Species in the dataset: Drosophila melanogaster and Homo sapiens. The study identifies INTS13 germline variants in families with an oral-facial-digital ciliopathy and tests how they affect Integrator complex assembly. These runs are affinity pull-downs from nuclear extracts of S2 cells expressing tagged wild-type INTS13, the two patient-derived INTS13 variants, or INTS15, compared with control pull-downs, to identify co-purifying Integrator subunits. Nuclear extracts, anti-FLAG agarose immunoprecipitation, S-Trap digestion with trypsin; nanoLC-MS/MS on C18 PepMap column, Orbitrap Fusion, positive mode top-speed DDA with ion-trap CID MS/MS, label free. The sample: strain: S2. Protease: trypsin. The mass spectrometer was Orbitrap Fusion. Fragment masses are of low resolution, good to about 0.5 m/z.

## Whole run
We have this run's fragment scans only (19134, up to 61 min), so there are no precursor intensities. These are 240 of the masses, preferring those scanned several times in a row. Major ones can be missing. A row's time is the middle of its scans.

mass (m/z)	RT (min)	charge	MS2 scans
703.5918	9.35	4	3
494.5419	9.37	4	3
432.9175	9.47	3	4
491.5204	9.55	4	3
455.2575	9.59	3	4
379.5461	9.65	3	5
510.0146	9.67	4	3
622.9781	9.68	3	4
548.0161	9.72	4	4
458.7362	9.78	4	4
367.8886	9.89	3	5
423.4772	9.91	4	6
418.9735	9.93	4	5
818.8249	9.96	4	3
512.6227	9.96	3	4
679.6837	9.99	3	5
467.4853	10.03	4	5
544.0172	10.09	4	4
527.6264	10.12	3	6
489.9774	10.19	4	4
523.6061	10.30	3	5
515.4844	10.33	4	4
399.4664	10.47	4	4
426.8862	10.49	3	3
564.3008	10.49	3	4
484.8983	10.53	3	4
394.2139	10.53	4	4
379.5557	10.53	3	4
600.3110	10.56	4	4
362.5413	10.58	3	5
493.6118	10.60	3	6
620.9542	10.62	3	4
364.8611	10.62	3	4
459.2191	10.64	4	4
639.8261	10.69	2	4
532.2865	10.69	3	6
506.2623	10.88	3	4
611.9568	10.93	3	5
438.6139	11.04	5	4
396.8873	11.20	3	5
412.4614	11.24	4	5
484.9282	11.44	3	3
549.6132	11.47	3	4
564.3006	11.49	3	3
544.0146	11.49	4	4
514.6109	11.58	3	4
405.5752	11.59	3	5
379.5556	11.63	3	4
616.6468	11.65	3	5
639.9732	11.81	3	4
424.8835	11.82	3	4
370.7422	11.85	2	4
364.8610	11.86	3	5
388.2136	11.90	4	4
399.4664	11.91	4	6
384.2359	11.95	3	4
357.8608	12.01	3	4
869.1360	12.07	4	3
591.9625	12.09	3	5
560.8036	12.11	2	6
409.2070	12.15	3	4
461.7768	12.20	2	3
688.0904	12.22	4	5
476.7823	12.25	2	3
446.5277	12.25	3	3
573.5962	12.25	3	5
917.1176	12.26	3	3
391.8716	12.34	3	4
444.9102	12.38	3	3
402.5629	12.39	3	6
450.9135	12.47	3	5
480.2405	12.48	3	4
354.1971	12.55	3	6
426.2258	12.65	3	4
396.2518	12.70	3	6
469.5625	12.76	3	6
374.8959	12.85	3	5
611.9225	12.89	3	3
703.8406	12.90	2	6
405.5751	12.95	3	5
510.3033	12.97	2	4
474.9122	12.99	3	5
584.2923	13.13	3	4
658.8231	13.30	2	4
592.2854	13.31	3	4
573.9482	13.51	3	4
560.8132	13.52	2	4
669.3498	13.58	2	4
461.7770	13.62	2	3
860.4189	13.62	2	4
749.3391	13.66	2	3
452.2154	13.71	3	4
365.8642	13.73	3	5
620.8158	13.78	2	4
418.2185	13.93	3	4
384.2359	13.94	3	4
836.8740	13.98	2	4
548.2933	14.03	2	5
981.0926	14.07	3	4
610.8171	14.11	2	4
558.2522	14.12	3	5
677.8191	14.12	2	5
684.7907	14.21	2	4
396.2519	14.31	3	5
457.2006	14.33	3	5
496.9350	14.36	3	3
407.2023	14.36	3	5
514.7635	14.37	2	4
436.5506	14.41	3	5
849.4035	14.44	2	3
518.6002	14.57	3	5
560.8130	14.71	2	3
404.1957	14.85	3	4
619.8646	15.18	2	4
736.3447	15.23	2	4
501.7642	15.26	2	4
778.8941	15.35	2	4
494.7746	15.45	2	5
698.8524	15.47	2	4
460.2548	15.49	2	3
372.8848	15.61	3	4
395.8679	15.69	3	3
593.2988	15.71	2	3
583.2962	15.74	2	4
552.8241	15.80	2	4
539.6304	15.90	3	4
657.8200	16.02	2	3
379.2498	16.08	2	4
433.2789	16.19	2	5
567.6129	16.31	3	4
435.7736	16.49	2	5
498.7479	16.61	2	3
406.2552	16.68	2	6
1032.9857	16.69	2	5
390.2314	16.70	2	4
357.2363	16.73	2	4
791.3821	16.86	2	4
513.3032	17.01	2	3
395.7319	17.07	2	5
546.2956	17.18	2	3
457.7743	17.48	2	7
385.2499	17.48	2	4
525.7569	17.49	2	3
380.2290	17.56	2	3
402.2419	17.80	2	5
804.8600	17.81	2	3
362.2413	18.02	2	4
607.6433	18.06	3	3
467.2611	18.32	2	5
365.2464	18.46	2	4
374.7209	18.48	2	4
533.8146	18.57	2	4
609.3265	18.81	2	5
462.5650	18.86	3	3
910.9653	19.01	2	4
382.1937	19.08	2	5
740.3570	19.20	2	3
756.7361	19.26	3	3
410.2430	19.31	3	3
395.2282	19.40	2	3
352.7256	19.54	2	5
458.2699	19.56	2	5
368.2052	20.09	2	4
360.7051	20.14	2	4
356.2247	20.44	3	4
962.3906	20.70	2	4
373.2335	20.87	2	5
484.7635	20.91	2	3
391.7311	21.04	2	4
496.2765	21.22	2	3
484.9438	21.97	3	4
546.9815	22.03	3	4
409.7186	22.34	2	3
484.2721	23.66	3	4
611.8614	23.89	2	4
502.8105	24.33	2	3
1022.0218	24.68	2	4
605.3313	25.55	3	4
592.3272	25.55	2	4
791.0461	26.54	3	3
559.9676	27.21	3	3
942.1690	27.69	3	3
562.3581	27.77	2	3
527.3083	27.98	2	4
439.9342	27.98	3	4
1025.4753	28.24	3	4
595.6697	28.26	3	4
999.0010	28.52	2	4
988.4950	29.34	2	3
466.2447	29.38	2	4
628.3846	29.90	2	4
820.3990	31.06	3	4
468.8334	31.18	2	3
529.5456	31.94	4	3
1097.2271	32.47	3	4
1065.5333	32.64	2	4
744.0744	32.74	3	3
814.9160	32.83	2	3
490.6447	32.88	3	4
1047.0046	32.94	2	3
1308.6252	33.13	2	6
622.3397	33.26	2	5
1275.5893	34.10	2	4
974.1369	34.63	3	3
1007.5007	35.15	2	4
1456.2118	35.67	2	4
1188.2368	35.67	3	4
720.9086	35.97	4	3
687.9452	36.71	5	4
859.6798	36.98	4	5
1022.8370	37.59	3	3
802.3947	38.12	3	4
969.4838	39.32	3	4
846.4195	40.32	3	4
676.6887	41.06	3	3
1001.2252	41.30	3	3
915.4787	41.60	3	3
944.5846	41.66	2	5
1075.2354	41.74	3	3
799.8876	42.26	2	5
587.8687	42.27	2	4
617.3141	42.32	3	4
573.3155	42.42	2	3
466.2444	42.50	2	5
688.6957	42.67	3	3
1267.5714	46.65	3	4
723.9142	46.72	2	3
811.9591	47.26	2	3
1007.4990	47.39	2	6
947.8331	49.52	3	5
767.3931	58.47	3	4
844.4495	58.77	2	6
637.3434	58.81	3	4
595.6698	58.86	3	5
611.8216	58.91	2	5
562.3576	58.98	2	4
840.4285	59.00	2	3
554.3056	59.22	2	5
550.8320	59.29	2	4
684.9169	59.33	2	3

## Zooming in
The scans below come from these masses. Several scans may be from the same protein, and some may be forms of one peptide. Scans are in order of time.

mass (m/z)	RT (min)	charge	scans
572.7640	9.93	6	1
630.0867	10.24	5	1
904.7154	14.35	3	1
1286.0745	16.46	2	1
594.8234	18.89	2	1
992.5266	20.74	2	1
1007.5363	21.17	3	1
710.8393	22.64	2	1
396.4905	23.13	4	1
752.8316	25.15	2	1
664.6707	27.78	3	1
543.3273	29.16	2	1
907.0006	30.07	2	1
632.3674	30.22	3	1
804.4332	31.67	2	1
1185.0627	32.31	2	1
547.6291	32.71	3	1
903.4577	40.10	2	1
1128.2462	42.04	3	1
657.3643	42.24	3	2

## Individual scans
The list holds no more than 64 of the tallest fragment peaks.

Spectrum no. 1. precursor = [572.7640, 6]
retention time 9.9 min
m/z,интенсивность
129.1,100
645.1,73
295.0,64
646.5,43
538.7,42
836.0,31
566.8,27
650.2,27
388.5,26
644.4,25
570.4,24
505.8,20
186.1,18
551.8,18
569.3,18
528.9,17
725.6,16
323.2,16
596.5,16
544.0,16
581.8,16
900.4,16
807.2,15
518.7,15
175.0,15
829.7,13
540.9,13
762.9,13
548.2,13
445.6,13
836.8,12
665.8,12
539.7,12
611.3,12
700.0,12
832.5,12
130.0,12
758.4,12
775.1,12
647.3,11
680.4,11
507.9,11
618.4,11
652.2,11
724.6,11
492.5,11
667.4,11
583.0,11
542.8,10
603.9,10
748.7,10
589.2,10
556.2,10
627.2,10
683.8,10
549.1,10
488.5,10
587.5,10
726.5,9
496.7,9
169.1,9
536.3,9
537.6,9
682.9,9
Annotation: 175.0 [y1 +R]; 589.2 [y4 +ERE]; 538.7 [y8(2+)]; 645.1 [y10(2+) +PD]; 646.5 [y16(3+)]; 836.0 [y21(3+)]; 186.1 [b2 +GK]; 556.2 [b13(2+)]; 169.1 [b2-17]; 295.0 [b6(2+) or y4(2+)]
Interpretation: GKPPAHAGGGPPSQQQHHSASEPDWDADERER, 90%
Source protein: Fl(2)d-associated complex component (Flacc, Q9VWN4)

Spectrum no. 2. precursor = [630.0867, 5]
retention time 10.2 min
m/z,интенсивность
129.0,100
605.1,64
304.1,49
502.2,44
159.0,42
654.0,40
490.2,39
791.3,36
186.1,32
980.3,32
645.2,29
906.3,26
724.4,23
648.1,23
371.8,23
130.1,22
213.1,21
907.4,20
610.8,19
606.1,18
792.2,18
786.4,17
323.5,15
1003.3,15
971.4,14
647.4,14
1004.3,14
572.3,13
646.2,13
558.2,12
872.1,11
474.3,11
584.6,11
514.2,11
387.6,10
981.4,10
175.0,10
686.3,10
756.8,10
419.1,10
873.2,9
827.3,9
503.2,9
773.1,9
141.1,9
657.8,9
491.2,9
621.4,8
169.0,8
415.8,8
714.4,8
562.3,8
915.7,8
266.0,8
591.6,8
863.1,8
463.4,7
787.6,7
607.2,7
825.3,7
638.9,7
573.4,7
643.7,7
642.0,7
Compared with scan 1, this peptide measures about 285.14 Da lighter. Shared peaks include scan 1's b2 and y1. Shifted by that mass, divided by the ion's charge: that scan's y4 to 304.1 (y2 here), y10(2+) to 502.2 (y8(2+) here).
Annotation: 175.0 [y1 +R]; 304.1 [y2 +E]; 419.1 [y3 +D]; 490.2 [y4 +A]; 605.1 [y5 +D]; 791.3 [y6 +W]; 906.3 [y7 +D]; 1003.3 [y8 +P]; 502.2 [y8(2+)]; 186.1 [b2 +GK]; 415.8 [b10(2+)]; 169.0 [b2-17]; 266.0 [b3-17]; 159.0 [imm W]; 491.2 [y4 iso1]; 606.1 [y5 iso1]; 792.2 [y6 iso1]
Interpretation: GKPPAHAGGGPPSQQQHHSASEPDWDADER, 90%
Source protein: Fl(2)d-associated complex component (Flacc, Q9VWN4)

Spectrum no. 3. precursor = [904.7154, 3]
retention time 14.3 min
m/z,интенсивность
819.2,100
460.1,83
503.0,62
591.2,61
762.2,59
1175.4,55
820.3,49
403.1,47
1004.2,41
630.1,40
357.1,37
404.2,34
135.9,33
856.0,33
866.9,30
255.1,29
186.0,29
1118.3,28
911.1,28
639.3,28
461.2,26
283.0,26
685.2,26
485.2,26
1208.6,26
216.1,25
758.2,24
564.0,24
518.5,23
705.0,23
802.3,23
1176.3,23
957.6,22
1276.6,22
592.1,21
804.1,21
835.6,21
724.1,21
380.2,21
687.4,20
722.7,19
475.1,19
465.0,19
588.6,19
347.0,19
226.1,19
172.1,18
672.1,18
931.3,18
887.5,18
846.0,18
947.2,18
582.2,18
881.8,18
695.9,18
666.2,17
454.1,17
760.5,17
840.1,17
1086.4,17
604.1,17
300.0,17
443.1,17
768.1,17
Annotation: 403.1 [y4]; 460.1 [y5 +G]; 591.2 [y6 +M]; 762.2 [y8 +GN]; 819.2 [y9 +G]; 1118.3 [y13]; 1175.4 [y14 +G]; 1276.6 [y15 +T]; 695.9 [y16(2+) +N]; 172.1 [b2 +GN]; 300.0 [b3 +Q]; 357.1 [b4 +G]; 931.3 [b11]; 802.3 [y9-17]; 283.0 [b3-17]; 454.1 [b6-17]; 582.2 [b7-17]; 443.1 [y5-17 or a6]; 947.2 [b21(2+) or y10]; 1004.2 [b23(2+) or y11]; 135.9 [imm Y]; 461.2 [y5 iso1]; 592.1 [y6 iso1]; 820.3 [y9 iso1]; 1176.3 [y14 iso1]
Interpretation: GNQGGGQGFAGNNYNTGGGGQGGNMGGGNR, 99%
Source protein: Heterogeneous nuclear ribonucleoprotein 87F (Hrb87F, P48810)

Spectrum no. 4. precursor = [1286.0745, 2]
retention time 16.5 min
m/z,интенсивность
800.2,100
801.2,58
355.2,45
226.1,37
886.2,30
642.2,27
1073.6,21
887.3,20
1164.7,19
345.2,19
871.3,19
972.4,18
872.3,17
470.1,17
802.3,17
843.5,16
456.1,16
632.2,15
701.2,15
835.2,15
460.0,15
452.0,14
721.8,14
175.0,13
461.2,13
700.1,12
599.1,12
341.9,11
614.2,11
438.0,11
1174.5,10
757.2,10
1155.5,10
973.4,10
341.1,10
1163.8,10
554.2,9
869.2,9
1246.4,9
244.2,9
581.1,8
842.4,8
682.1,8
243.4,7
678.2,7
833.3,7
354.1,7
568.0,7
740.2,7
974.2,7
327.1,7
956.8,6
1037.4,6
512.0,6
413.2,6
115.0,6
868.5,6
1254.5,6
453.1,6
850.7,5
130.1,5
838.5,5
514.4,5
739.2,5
Annotation: 175.0 [y1 +R]; 345.2 [y3 +AV]; 460.0 [y4 +D]; 632.2 [y6 +GD]; 800.2 [y8 +PA]; 871.3 [y9 +A]; 972.4 [y10 +T]; 1073.6 [y11 +T]; 1174.5 [y12 +T]; 843.5 [y18(2+)]; 341.9 [b3 +EDP]; 470.1 [b4 +Q]; 599.1 [b5 +E]; 700.1 [b6 +T]; 757.2 [b7 +G]; 886.2 [b8 +E]; 327.1 [y3-18]; 721.8 [y15-18(2+)]; 452.0 [b4-18]; 581.1 [b5-18]; 682.1 [b6-18]; 739.2 [b7-18]; 740.2 [b7-17]; 869.2 [b8-17]; 1037.4 [b10-17]; 614.2 [y6-18 or y13-18(2+)]; 801.2 [y8 iso1]; 887.3 [b8 iso1]; 973.4 [y10 iso1]
Interpretation: EDPQETGEPAGNTATTTAPAGDDAVR, 99%
Source protein: Eukaryotic translation initiation factor 4E1 (eIF4E1, P48598)

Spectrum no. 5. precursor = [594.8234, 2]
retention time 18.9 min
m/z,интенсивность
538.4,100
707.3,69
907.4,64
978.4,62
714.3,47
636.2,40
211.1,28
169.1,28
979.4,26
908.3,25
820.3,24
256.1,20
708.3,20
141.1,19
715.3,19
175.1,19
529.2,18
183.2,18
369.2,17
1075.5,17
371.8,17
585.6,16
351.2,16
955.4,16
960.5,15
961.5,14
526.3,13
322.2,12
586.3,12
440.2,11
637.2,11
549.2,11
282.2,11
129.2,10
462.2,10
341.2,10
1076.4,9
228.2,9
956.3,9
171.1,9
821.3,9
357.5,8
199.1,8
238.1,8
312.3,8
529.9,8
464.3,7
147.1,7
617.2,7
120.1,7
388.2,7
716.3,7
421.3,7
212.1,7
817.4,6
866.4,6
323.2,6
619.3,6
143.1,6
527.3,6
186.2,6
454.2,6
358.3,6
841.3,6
Annotation: 175.1 [y1 +R]; 462.2 [y4 +GMV]; 549.2 [y5 +S]; 636.2 [y6 +S]; 707.3 [y7 +A]; 820.3 [y8 +L]; 907.4 [y9 +S]; 978.4 [y10 +A]; 1075.5 [y11 +P]; 538.4 [y11(2+)]; 211.1 [b2 +IP]; 282.2 [b3 +A]; 369.2 [b4 +S]; 256.1 [y2-18]; 388.2 [y3-17]; 619.3 [y6-17]; 960.5 [y10-18]; 351.2 [b4-18]; 464.3 [b5-18]; 183.2 [a2]; 341.2 [a4]; 585.6 [precursor-18(2+)]; 637.2 [y6 iso1]; 708.3 [y7 iso1]; 821.3 [y8 iso1]; 908.3 [y9 iso1]; 979.4 [y10 iso1]; 1076.4 [y11 iso1]
Interpretation: IPASLASSGMVR, 99%
Source protein: Ada2a-containing complex component 3, isoform D (Atac3, M9NFF9)

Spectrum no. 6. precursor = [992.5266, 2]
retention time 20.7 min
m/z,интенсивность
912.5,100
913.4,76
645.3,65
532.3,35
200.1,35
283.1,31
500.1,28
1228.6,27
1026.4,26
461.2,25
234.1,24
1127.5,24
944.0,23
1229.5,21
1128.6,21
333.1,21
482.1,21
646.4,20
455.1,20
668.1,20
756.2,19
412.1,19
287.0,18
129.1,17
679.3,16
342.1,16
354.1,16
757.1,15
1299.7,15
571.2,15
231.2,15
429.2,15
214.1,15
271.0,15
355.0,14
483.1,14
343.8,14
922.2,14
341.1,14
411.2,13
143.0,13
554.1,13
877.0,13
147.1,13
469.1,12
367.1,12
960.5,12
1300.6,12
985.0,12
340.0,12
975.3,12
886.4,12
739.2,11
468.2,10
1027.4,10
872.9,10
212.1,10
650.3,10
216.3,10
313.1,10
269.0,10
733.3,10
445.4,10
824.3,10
Annotation: 147.1 [y1 +K]; 234.1 [y2 +S]; 333.1 [y3 +V]; 461.2 [y4 +Q]; 532.3 [y5 +A]; 645.3 [y6 +L]; 912.5 [y9 +PGI]; 1026.4 [y10 +N]; 1127.5 [y11 +T]; 1228.6 [y12 +T]; 1299.7 [y13 +A]; 650.3 [y13(2+)]; 143.0 [b2 +AA]; 214.1 [b3 +A]; 342.1 [b4 +Q]; 429.2 [b5 +S]; 500.1 [b6 +A]; 571.2 [b7 +A]; 756.2 [b9 +NA]; 129.1 [y1-18]; 412.1 [b5-17]; 482.1 [b6-18]; 554.1 [b7-17]; 668.1 [b8-17]; 739.2 [b9-17]; 646.4 [y6 iso1]; 1027.4 [y10 iso1]; 1128.6 [y11 iso1]; 1229.5 [y12 iso1]; 1300.6 [y13 iso1]
Interpretation: AAAQSAANATTNPGILAQVSK, 99%
Source protein: Fl(2)d-associated complex component (Flacc, Q9VWN4)

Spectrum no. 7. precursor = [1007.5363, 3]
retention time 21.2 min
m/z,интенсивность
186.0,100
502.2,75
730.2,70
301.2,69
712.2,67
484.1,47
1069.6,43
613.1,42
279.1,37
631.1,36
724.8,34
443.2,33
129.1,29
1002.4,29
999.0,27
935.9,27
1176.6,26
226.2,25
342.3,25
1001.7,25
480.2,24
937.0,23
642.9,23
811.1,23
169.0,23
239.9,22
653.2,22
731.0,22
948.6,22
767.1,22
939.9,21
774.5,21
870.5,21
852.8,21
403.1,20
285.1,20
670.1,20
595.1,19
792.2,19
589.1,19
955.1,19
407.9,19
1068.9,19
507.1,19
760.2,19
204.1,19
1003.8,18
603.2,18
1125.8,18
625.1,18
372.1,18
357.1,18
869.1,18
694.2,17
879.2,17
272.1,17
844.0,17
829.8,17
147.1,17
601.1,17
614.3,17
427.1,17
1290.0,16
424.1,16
Annotation: 147.1 [y1 +K]; 204.1 [y2 +G]; 301.2 [y3 +P]; 372.1 [y4 +A]; 614.3 [y7 +NGA]; 642.9 [y15(2+)]; 870.5 [y20(2+)]; 948.6 [y21(2+) +R]; 1068.9 [y23(2+) +QL]; 1125.8 [y24(2+) +I]; 1176.6 [y25(2+) +T]; 186.0 [b2 +GQ]; 285.1 [b3 +V]; 869.1 [b17(2+)]; 129.1 [y1-18]; 169.0 [b2-17]; 653.2 [b7-17]; 443.2 [y5 or b5]; 1290.0 [y27(2+) or b27(2+)]; 1001.7 [precursor-18(3+)]
Interpretation: GQVGTVQTIQLRPSLSAGSGQGAVNNGAAPGK, 99%
Source protein: Ada2a-containing complex component 3, isoform D (Atac3, M9NFF9)

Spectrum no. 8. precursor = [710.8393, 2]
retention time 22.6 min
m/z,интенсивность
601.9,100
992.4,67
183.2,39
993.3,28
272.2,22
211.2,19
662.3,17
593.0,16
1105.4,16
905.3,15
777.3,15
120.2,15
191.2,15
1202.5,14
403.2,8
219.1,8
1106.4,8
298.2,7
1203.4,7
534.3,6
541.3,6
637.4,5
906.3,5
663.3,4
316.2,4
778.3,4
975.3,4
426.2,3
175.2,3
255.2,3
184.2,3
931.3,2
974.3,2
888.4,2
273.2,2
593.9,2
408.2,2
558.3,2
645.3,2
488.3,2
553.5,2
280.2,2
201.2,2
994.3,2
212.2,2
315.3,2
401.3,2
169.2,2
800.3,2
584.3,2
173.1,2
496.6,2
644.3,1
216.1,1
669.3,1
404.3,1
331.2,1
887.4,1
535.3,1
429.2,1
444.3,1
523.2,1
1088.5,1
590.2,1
Annotation: 175.2 [y1 +R]; 272.2 [y2 +P]; 403.2 [y3 +M]; 534.3 [y4 +M]; 662.3 [y5 +Q]; 777.3 [y6 +D]; 905.3 [y7 +Q]; 992.4 [y8 +S]; 1105.4 [y9 +L]; 1202.5 [y10 +P]; 601.9 [y10(2+)]; 637.4 [y11(2+) +A]; 219.1 [b2 +FA]; 316.2 [b3 +P]; 255.2 [y2-17]; 645.3 [y5-17]; 888.4 [y7-17]; 974.3 [y8-18]; 975.3 [y8-17]; 593.0 [y10-18(2+)]; 298.2 [b3-18]; 191.2 [a2]; 404.3 [y3 iso1]; 535.3 [y4 iso1]; 663.3 [y5 iso1]; 778.3 [y6 iso1]; 906.3 [y7 iso1]; 993.3 [y8 iso1]; 1106.4 [y9 iso1]; 1203.4 [y10 iso1]
Interpretation: FAPLSQDQMMPR, 99%
Source protein: Activator 1 subunit 5 (RfC3, Q9VKW3)

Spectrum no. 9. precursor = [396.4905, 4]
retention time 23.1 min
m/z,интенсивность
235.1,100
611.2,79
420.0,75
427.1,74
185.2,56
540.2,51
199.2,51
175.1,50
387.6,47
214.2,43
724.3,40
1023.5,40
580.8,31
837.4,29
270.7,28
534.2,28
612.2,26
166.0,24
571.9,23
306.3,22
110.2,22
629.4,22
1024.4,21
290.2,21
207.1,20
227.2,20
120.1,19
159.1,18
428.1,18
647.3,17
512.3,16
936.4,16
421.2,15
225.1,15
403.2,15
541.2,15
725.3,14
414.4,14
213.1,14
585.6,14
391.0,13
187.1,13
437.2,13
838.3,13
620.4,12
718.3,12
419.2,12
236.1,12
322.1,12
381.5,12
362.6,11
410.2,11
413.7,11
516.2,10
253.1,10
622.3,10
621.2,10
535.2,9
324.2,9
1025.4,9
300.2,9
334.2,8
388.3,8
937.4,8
Annotation: 175.1 [y1 +R]; 290.2 [y2 +D]; 427.1 [y3 +H]; 214.2 [y3(2+)]; 540.2 [y4 +L]; 270.7 [y4(2+)]; 611.2 [y5 +A]; 306.3 [y5(2+)]; 724.3 [y6 +L]; 362.6 [y6(2+)]; 837.4 [y7 +L]; 419.2 [y7(2+)]; 936.4 [y8 +V]; 1023.5 [y9 +S]; 512.3 [y9(2+)]; 580.8 [y10(2+) +H]; 387.6 [y10(3+)]; 420.0 [y11(3+) +P]; 227.2 [b2 +IL]; 324.2 [b6(2+)]; 199.2 [a2]; 410.2 [y7-18(2+) or y3-17]; 629.4 [b6-18 or y11(2+)]; 647.3 [b6 or b12(2+)]; 428.1 [y3 iso1]; 541.2 [y4 iso1]; 612.2 [y5 iso1]; 725.3 [y6 iso1]; 838.3 [y7 iso1]; 937.4 [y8 iso1]; 1024.4 [y9 iso1]
Interpretation: ILVPHSVLLALHDR, 99%
Source protein: Set1/Ash2 histone methyltransferase complex subunit ASH2 (ash2, Q94545)

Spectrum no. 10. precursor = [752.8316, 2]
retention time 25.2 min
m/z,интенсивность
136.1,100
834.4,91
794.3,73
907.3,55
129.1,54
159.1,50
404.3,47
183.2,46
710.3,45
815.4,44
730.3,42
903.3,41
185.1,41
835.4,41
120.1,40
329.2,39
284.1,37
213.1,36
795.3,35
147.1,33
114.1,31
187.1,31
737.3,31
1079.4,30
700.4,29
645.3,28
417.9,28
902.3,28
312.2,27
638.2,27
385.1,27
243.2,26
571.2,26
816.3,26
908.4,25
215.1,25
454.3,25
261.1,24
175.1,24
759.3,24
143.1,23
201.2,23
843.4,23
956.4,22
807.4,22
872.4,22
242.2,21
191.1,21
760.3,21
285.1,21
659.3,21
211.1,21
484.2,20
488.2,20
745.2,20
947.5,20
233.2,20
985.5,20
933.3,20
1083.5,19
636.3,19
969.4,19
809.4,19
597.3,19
Annotation: 175.1 [y1 +R]; 329.2 [y3 +PG]; 710.3 [y6 +FSF]; 809.4 [y7 +V]; 969.4 [y8 +C(+57.02)]; 215.1 [y2-17]; 312.2 [y3-17]; 201.2 [b2-18]; 191.1 [a2]; 120.1 [imm F]
Interpretation: SMESTC(+57.02)VFSFPGR, 90%
Source protein: THO complex subunit 6 (thoc6, Q9VTV1)

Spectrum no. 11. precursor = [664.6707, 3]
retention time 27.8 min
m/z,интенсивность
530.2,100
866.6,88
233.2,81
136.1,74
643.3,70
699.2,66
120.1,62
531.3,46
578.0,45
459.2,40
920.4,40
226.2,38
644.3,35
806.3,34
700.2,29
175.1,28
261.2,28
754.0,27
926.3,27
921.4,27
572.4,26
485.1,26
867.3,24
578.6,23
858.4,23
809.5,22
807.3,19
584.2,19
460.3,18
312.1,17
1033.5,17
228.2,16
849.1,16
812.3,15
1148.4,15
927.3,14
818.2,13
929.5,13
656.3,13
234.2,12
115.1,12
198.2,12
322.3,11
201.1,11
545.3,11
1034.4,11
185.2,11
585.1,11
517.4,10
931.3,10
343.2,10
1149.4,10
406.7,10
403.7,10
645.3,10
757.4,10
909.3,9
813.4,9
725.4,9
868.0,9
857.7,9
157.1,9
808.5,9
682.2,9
Annotation: 175.1 [y1 +R]; 312.1 [y2 +H]; 459.2 [y3 +F]; 530.2 [y4 +A]; 643.3 [y5 +L]; 322.3 [y5(2+)]; 806.3 [y6 +Y]; 403.7 [y6(2+)]; 920.4 [y7 +N]; 1033.5 [y8 +I]; 517.4 [y8(2+)]; 1148.4 [y9 +D]; 725.4 [y12(2+) +SDV]; 754.0 [y13(2+) +G]; 866.6 [y15(2+) +PQ]; 578.0 [y15(3+)]; 261.2 [b2 +IF]; 909.3 [b16(2+)]; 233.2 [a2]; 120.1 [imm F]; 136.1 [imm Y]; 531.3 [y4 iso1]; 644.3 [y5 iso1]; 807.3 [y6 iso1]; 921.4 [y7 iso1]; 1034.4 [y8 iso1]; 1149.4 [y9 iso1]
Interpretation: IFPQGSDVDINYLAFHR, 99%
Source protein: THO complex subunit 6 (thoc6, Q9VTV1)

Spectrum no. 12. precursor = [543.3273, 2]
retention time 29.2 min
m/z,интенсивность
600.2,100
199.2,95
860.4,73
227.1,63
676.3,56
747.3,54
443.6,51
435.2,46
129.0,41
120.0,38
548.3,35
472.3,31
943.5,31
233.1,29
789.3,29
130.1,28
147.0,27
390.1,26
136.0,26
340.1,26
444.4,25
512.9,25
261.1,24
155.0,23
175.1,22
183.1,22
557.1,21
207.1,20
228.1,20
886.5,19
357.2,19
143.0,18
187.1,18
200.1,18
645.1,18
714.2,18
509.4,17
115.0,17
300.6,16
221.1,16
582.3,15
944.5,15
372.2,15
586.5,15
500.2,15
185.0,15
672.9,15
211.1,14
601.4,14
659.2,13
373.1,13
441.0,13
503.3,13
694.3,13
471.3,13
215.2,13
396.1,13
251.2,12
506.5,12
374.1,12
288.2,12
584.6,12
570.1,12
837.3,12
Annotation: 175.1 [y1 +R]; 288.2 [y2 +L]; 435.2 [y3 +F]; 548.3 [y4 +I]; 676.3 [y5 +Q]; 789.3 [y6 +L]; 886.5 [y7 +P]; 443.6 [y7(2+)]; 943.5 [y8 +G]; 472.3 [y8(2+)]; 143.0 [b2 +AA]; 115.0 [a2]; 120.0 [imm F]; 944.5 [y8 iso1]
Interpretation: AAGPLQIFLR, 99%
Source protein: Retinoblastoma family protein (Rbf, Q24472)

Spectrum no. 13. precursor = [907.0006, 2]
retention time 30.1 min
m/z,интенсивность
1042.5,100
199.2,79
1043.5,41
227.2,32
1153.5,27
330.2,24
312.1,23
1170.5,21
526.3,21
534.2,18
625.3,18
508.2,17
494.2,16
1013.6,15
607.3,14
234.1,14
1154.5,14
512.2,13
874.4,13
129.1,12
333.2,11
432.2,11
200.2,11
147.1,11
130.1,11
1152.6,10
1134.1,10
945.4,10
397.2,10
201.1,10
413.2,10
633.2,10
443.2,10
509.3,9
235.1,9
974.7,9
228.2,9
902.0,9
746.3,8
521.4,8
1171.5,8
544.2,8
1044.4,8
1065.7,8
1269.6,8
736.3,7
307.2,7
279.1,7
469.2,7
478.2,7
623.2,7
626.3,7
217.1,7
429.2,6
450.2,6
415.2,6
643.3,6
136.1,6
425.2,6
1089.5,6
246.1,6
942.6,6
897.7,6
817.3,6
Annotation: 147.1 [y1 +K]; 307.2 [y2 +C(+57.02)]; 534.2 [y4 +NL]; 633.2 [y5 +V]; 746.3 [y6 +L]; 817.3 [y7 +A]; 874.4 [y8 +G]; 945.4 [y9 +A]; 1042.5 [y10 +P]; 1170.5 [y11 +Q]; 1269.6 [y12 +V]; 217.1 [b2 +ES]; 330.2 [b3 +L]; 443.2 [b4 +L]; 544.2 [b5 +T]; 643.3 [b6 +V]; 129.1 [y1-18]; 1153.5 [y11-17]; 312.1 [b3-18]; 425.2 [b4-18]; 526.3 [b5-18]; 625.3 [b6-18]; 415.2 [a4]; 1152.6 [a12 or y11-18]; 1043.5 [y10 iso1]; 1154.5 [y11-17 iso1]; 1171.5 [y11 iso1]
Interpretation: ESLLTVQPAGALVNLC(+57.02)K, 99%
Source protein: RNA cytidine acetyltransferase (l(1)G0020, Q9W3C1)

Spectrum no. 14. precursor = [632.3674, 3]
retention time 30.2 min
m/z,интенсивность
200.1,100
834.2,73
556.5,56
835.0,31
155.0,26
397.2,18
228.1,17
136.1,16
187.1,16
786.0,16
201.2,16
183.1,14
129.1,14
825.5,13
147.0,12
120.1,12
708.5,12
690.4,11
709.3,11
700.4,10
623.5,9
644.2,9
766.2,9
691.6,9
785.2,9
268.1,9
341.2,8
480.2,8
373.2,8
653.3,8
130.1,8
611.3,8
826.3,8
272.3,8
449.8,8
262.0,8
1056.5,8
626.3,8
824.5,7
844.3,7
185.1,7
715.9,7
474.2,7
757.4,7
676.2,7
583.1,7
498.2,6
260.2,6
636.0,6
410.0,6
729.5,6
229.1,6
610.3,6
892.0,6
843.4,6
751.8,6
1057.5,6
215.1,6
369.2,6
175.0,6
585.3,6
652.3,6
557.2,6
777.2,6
Annotation: 147.0 [y1 +K]; 260.2 [y2 +L]; 373.2 [y3 +L]; 187.1 [y3(2+)]; 729.5 [y6 +KLN(+0.98)]; 757.4 [y13(2+)]; 786.0 [y14(2+) +G]; 834.2 [y15(2+) +P]; 228.1 [b2 +NI]; 129.1 [y1-18]; 825.5 [y15-18(2+)]; 708.5 [b7-17]; 200.1 [a2]
Interpretation: NIPGIETINVDKLN(+0.98)LLK, 40% / N(+0.98)IPGIETINVDKLNLLK, 25% / NIPGIETIN(+0.98)VDKLNLLK, 5%
Positional isomers that this scan does not fully resolve.
Source protein: Large ribosomal subunit protein uL4 (RpL4, P09180), if the peptide is right

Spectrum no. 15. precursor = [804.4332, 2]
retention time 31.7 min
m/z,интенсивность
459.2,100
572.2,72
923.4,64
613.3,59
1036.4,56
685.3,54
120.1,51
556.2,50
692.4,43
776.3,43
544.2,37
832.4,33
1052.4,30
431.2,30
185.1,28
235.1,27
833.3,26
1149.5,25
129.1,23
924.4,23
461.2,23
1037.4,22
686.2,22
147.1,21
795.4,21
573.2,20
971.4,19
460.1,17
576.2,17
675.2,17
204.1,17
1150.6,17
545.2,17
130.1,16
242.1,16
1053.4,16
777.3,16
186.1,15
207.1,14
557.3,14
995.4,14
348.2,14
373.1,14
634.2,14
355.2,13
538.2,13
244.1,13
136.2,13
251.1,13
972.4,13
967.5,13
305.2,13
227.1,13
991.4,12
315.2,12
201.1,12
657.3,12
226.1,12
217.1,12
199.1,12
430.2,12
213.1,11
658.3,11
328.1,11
Annotation: 147.1 [y1 +K]; 204.1 [y2 +G]; 305.2 [y3 +T]; 556.2 [y6 +PPG]; 613.3 [y7 +G]; 776.3 [y8 +Y]; 923.4 [y9 +F]; 1036.4 [y10 +L]; 692.4 [y13(2+) +PHL]; 572.2 [b5]; 685.3 [b6 +L]; 832.4 [b7 +F]; 995.4 [b8 +Y]; 1052.4 [b9 +G]; 129.1 [y1-18]; 538.2 [y6-18]; 431.2 [a4]; 544.2 [a5]; 657.3 [a6]; 459.2 [y5 or b4]; 1149.5 [y11 or b10]; 795.4 [precursor-18(2+)]; 120.1 [imm F]; 557.3 [y6 iso1]; 573.2 [b5 iso1]; 686.2 [b6 iso1]; 777.3 [y8 iso1]; 924.4 [y9 iso1]; 1037.4 [y10 iso1]; 1053.4 [b9 iso1]
Interpretation: (-17.03)-QLPHLLFYGPPGTGK, 99%
Source protein: Activator 1 subunit 5 (RfC3, Q9VKW3)

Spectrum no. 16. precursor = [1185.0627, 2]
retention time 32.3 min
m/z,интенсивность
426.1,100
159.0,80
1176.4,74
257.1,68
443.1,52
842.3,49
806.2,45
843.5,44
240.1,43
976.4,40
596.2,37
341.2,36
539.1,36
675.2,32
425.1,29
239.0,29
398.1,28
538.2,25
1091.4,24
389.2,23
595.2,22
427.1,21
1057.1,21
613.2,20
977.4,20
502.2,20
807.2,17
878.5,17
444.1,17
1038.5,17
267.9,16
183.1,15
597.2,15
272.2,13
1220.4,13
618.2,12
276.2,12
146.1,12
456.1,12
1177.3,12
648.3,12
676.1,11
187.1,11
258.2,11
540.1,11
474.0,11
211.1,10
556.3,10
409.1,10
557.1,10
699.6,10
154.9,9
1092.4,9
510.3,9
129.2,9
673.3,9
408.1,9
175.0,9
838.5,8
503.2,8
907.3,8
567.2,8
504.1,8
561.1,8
Annotation: 175.0 [y1 +R]; 276.2 [y2 +T]; 389.2 [y3 +I]; 504.1 [y4 +D]; 618.2 [y5 +N]; 675.2 [y6 +G]; 806.2 [y7 +M]; 976.4 [y9 +GI]; 1091.4 [y10 +D]; 1220.4 [y11 +E]; 907.3 [y16(2+)]; 1057.1 [y18(2+) +WL]; 257.1 [b2 +QQ]; 443.1 [b3 +W]; 556.3 [b4 +L]; 613.2 [b5 +G]; 239.0 [b2-18]; 240.1 [b2-17]; 425.1 [b3-18]; 426.1 [b3-17]; 538.2 [b4-18]; 539.1 [b4-17]; 595.2 [b5-18]; 596.2 [b5-17]; 1176.4 [precursor-18(2+)]; 159.0 [imm W]; 427.1 [b3-17 iso1]; 444.1 [b3 iso1]; 540.1 [b4-17 iso1]; 597.2 [b5-17 iso1]; 676.1 [y6 iso1]; 807.2 [y7 iso1]; 977.4 [y9 iso1]; 1092.4 [y10 iso1]
Interpretation: QQWLGPIYYEDGIMGNDITR, 99%
Source protein: AMP deaminase (AMPdeam, X2JEY5)

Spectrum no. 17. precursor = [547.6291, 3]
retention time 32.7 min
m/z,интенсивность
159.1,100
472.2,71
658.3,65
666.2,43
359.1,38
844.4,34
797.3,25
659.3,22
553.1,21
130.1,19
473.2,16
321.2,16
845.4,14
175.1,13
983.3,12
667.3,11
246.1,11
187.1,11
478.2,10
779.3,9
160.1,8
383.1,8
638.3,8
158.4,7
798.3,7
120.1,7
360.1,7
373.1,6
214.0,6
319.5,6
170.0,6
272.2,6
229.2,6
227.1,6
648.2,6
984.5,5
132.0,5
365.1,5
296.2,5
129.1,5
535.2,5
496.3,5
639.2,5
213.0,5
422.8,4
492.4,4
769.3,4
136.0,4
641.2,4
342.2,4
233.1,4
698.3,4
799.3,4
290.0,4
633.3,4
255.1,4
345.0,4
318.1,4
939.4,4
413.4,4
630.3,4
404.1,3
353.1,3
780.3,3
Annotation: 175.1 [y1 +R]; 246.1 [y2 +A]; 359.1 [y3 +L]; 472.2 [y4 +L]; 658.3 [y5 +W]; 844.4 [y6 +W]; 296.2 [b3 +SAH]; 383.1 [b4 +S]; 496.3 [b5 +I]; 553.1 [b6 +G]; 666.2 [b7 +L]; 797.3 [b8 +M]; 983.3 [b9 +W]; 698.3 [b12(2+) +WLL]; 365.1 [b4-18]; 478.2 [b5-18]; 535.2 [b6-18]; 779.3 [b8-18]; 360.1 [y3 iso1]; 473.2 [y4 iso1]; 659.3 [y5 iso1]; 667.3 [b7 iso1]; 780.3 [b8-18 iso1]; 798.3 [b8 iso1]; 845.4 [y6 iso1]; 984.5 [b9 iso1]
Interpretation: SAHSIGLMWWLLAR, 99%
Source protein: Small ribosomal subunit protein uS2 (sta, P38979)

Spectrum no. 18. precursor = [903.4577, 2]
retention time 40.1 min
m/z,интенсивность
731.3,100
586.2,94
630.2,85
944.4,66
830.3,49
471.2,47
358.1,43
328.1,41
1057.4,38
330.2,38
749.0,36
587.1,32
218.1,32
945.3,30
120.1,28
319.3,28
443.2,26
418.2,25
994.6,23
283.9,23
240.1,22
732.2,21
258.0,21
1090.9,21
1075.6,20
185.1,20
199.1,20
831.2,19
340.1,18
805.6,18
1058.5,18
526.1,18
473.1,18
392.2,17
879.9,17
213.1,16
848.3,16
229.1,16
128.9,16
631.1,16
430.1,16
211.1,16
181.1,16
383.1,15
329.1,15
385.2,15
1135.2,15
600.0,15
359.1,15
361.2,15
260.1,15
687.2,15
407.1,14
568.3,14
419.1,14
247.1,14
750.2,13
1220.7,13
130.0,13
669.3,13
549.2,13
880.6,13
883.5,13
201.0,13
Annotation: 418.2 [y4]; 630.2 [y6 +PD]; 731.3 [y7 +T]; 830.3 [y8 +V]; 944.4 [y9 +N]; 1057.4 [y10 +L]; 1220.7 [y11 +Y]; 358.1 [b3 +(-17.03)-QFV]; 471.2 [b4 +I]; 586.2 [b5 +D]; 340.1 [b3-18]; 330.2 [a3]; 443.2 [a4]; 120.1 [imm F]; 359.1 [b3 iso1]; 587.1 [b5 iso1]; 631.1 [y6 iso1]; 831.2 [y8 iso1]; 945.3 [y9 iso1]
Interpretation: (-17.03)-QFVIDYLNVTPDVSGR, 99%
Source protein: Retinoblastoma family protein (Rbf, Q24472)

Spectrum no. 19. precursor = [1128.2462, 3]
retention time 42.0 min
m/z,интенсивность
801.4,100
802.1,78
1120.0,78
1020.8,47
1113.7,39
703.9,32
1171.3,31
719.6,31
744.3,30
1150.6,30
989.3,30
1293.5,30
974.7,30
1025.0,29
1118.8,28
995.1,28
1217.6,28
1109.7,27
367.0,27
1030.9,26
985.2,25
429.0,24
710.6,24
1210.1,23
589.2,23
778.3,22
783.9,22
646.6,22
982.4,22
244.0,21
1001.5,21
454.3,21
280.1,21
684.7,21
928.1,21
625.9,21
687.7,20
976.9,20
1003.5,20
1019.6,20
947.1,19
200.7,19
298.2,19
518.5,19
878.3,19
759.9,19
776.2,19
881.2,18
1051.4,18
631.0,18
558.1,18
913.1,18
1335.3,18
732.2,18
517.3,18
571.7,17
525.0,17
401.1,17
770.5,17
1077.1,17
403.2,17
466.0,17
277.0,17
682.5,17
Annotation: none made
Interpretation: no peptide assigned

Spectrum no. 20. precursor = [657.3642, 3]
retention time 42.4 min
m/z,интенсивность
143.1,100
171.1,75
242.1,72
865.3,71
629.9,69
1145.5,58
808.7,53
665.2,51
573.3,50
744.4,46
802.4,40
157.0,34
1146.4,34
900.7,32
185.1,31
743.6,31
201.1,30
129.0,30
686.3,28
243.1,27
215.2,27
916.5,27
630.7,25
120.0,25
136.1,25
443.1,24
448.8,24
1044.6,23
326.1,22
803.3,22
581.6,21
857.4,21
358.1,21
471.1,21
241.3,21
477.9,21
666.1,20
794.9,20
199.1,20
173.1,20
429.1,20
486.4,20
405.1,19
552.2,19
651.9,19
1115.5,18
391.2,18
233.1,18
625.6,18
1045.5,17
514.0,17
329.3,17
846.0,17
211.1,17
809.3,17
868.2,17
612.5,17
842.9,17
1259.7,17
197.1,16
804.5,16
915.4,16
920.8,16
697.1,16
Annotation: 405.1 [y3 +VMR]; 552.2 [y4 +F]; 665.2 [y5 +L]; 802.4 [y6 +H]; 915.4 [y7 +L]; 1044.6 [y8 +E]; 1145.5 [y9 +T]; 573.3 [y9(2+)]; 629.9 [y10(2+) +I]; 686.3 [y11(2+) +I]; 743.6 [y12(2+) +D]; 808.7 [y13(2+) +E]; 865.3 [y14(2+) +L]; 900.7 [y15(2+) +A]; 171.1 [b2 +GL]; 242.1 [b3 +A]; 157.0 [y1-18]; 143.1 [a2]; 120.0 [imm F]; 666.1 [y5 iso1]; 803.3 [y6 iso1]; 1045.5 [y8 iso1]; 1146.4 [y9 iso1]
Interpretation: GLALEDIITELHLFVMR, 99%
Source protein: Activator 1 subunit 5 (RfC3, Q9VKW3)

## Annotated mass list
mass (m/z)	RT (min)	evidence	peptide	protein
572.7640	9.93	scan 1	GKPPAHAGGGPPSQQQHHSASEPDWDADERER	Flacc
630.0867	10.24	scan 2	GKPPAHAGGGPPSQQQHHSASEPDWDADER	Flacc
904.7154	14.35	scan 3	GNQGGGQGFAGNNYNTGGGGQGGNMGGGNR	Hrb87F
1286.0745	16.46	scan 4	EDPQETGEPAGNTATTTAPAGDDAVR	eIF4E1
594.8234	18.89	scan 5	IPASLASSGMVR	Atac3
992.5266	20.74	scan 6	AAAQSAANATTNPGILAQVSK	Flacc
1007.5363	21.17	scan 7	GQVGTVQTIQLRPSLSAGSGQGAVNNGAAPGK	Atac3
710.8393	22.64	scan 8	FAPLSQDQMMPR	RfC3
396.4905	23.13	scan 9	ILVPHSVLLALHDR	ash2
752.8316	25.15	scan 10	SMESTC(+57.02)VFSFPGR	thoc6
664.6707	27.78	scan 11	IFPQGSDVDINYLAFHR	thoc6
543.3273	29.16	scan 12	AAGPLQIFLR	Rbf
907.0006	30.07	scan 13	ESLLTVQPAGALVNLC(+57.02)K	l(1)G0020
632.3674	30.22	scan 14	NIPGIETINVDKLN(+0.98)LLK (only a guess)	RpL4, if the peptide is right
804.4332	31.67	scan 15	(-17.03)-QLPHLLFYGPPGTGK	RfC3
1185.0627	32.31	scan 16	QQWLGPIYYEDGIMGNDITR	AMPdeam
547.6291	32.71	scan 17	SAHSIGLMWWLLAR	sta
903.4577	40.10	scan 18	(-17.03)-QFVIDYLNVTPDVSGR	Rbf
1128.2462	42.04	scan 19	unknown	-
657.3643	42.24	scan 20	GLALEDIITELHLFVMR	RfC3

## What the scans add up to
- Scans 1, 2 and 6: 3 peptides of Fl(2)d-associated complex component (Flacc, Q9VWN4). These scans cover residues 561-592 and 802-822 of its 1150 residues.
- Scans 5 and 7: 2 peptides of Ada2a-containing complex component 3, isoform D (Atac3, M9NFF9). These scans cover residues 402-413 and 474-505 of its 583 residues.
- Scans 8, 15 and 20: 3 peptides of Activator 1 subunit 5 (RfC3, Q9VKW3). These scans cover residues 43-57, 165-176 and 266-282 of its 332 residues.
- Scans 10 and 11: 2 peptides of THO complex subunit 6 (thoc6, Q9VTV1). These scans cover residues 55-71 and 234-246 of its 350 residues.
- Scans 12 and 18: 2 peptides of Retinoblastoma family protein (Rbf, Q24472). These scans cover residues 578-587 and 706-721 of its 845 residues.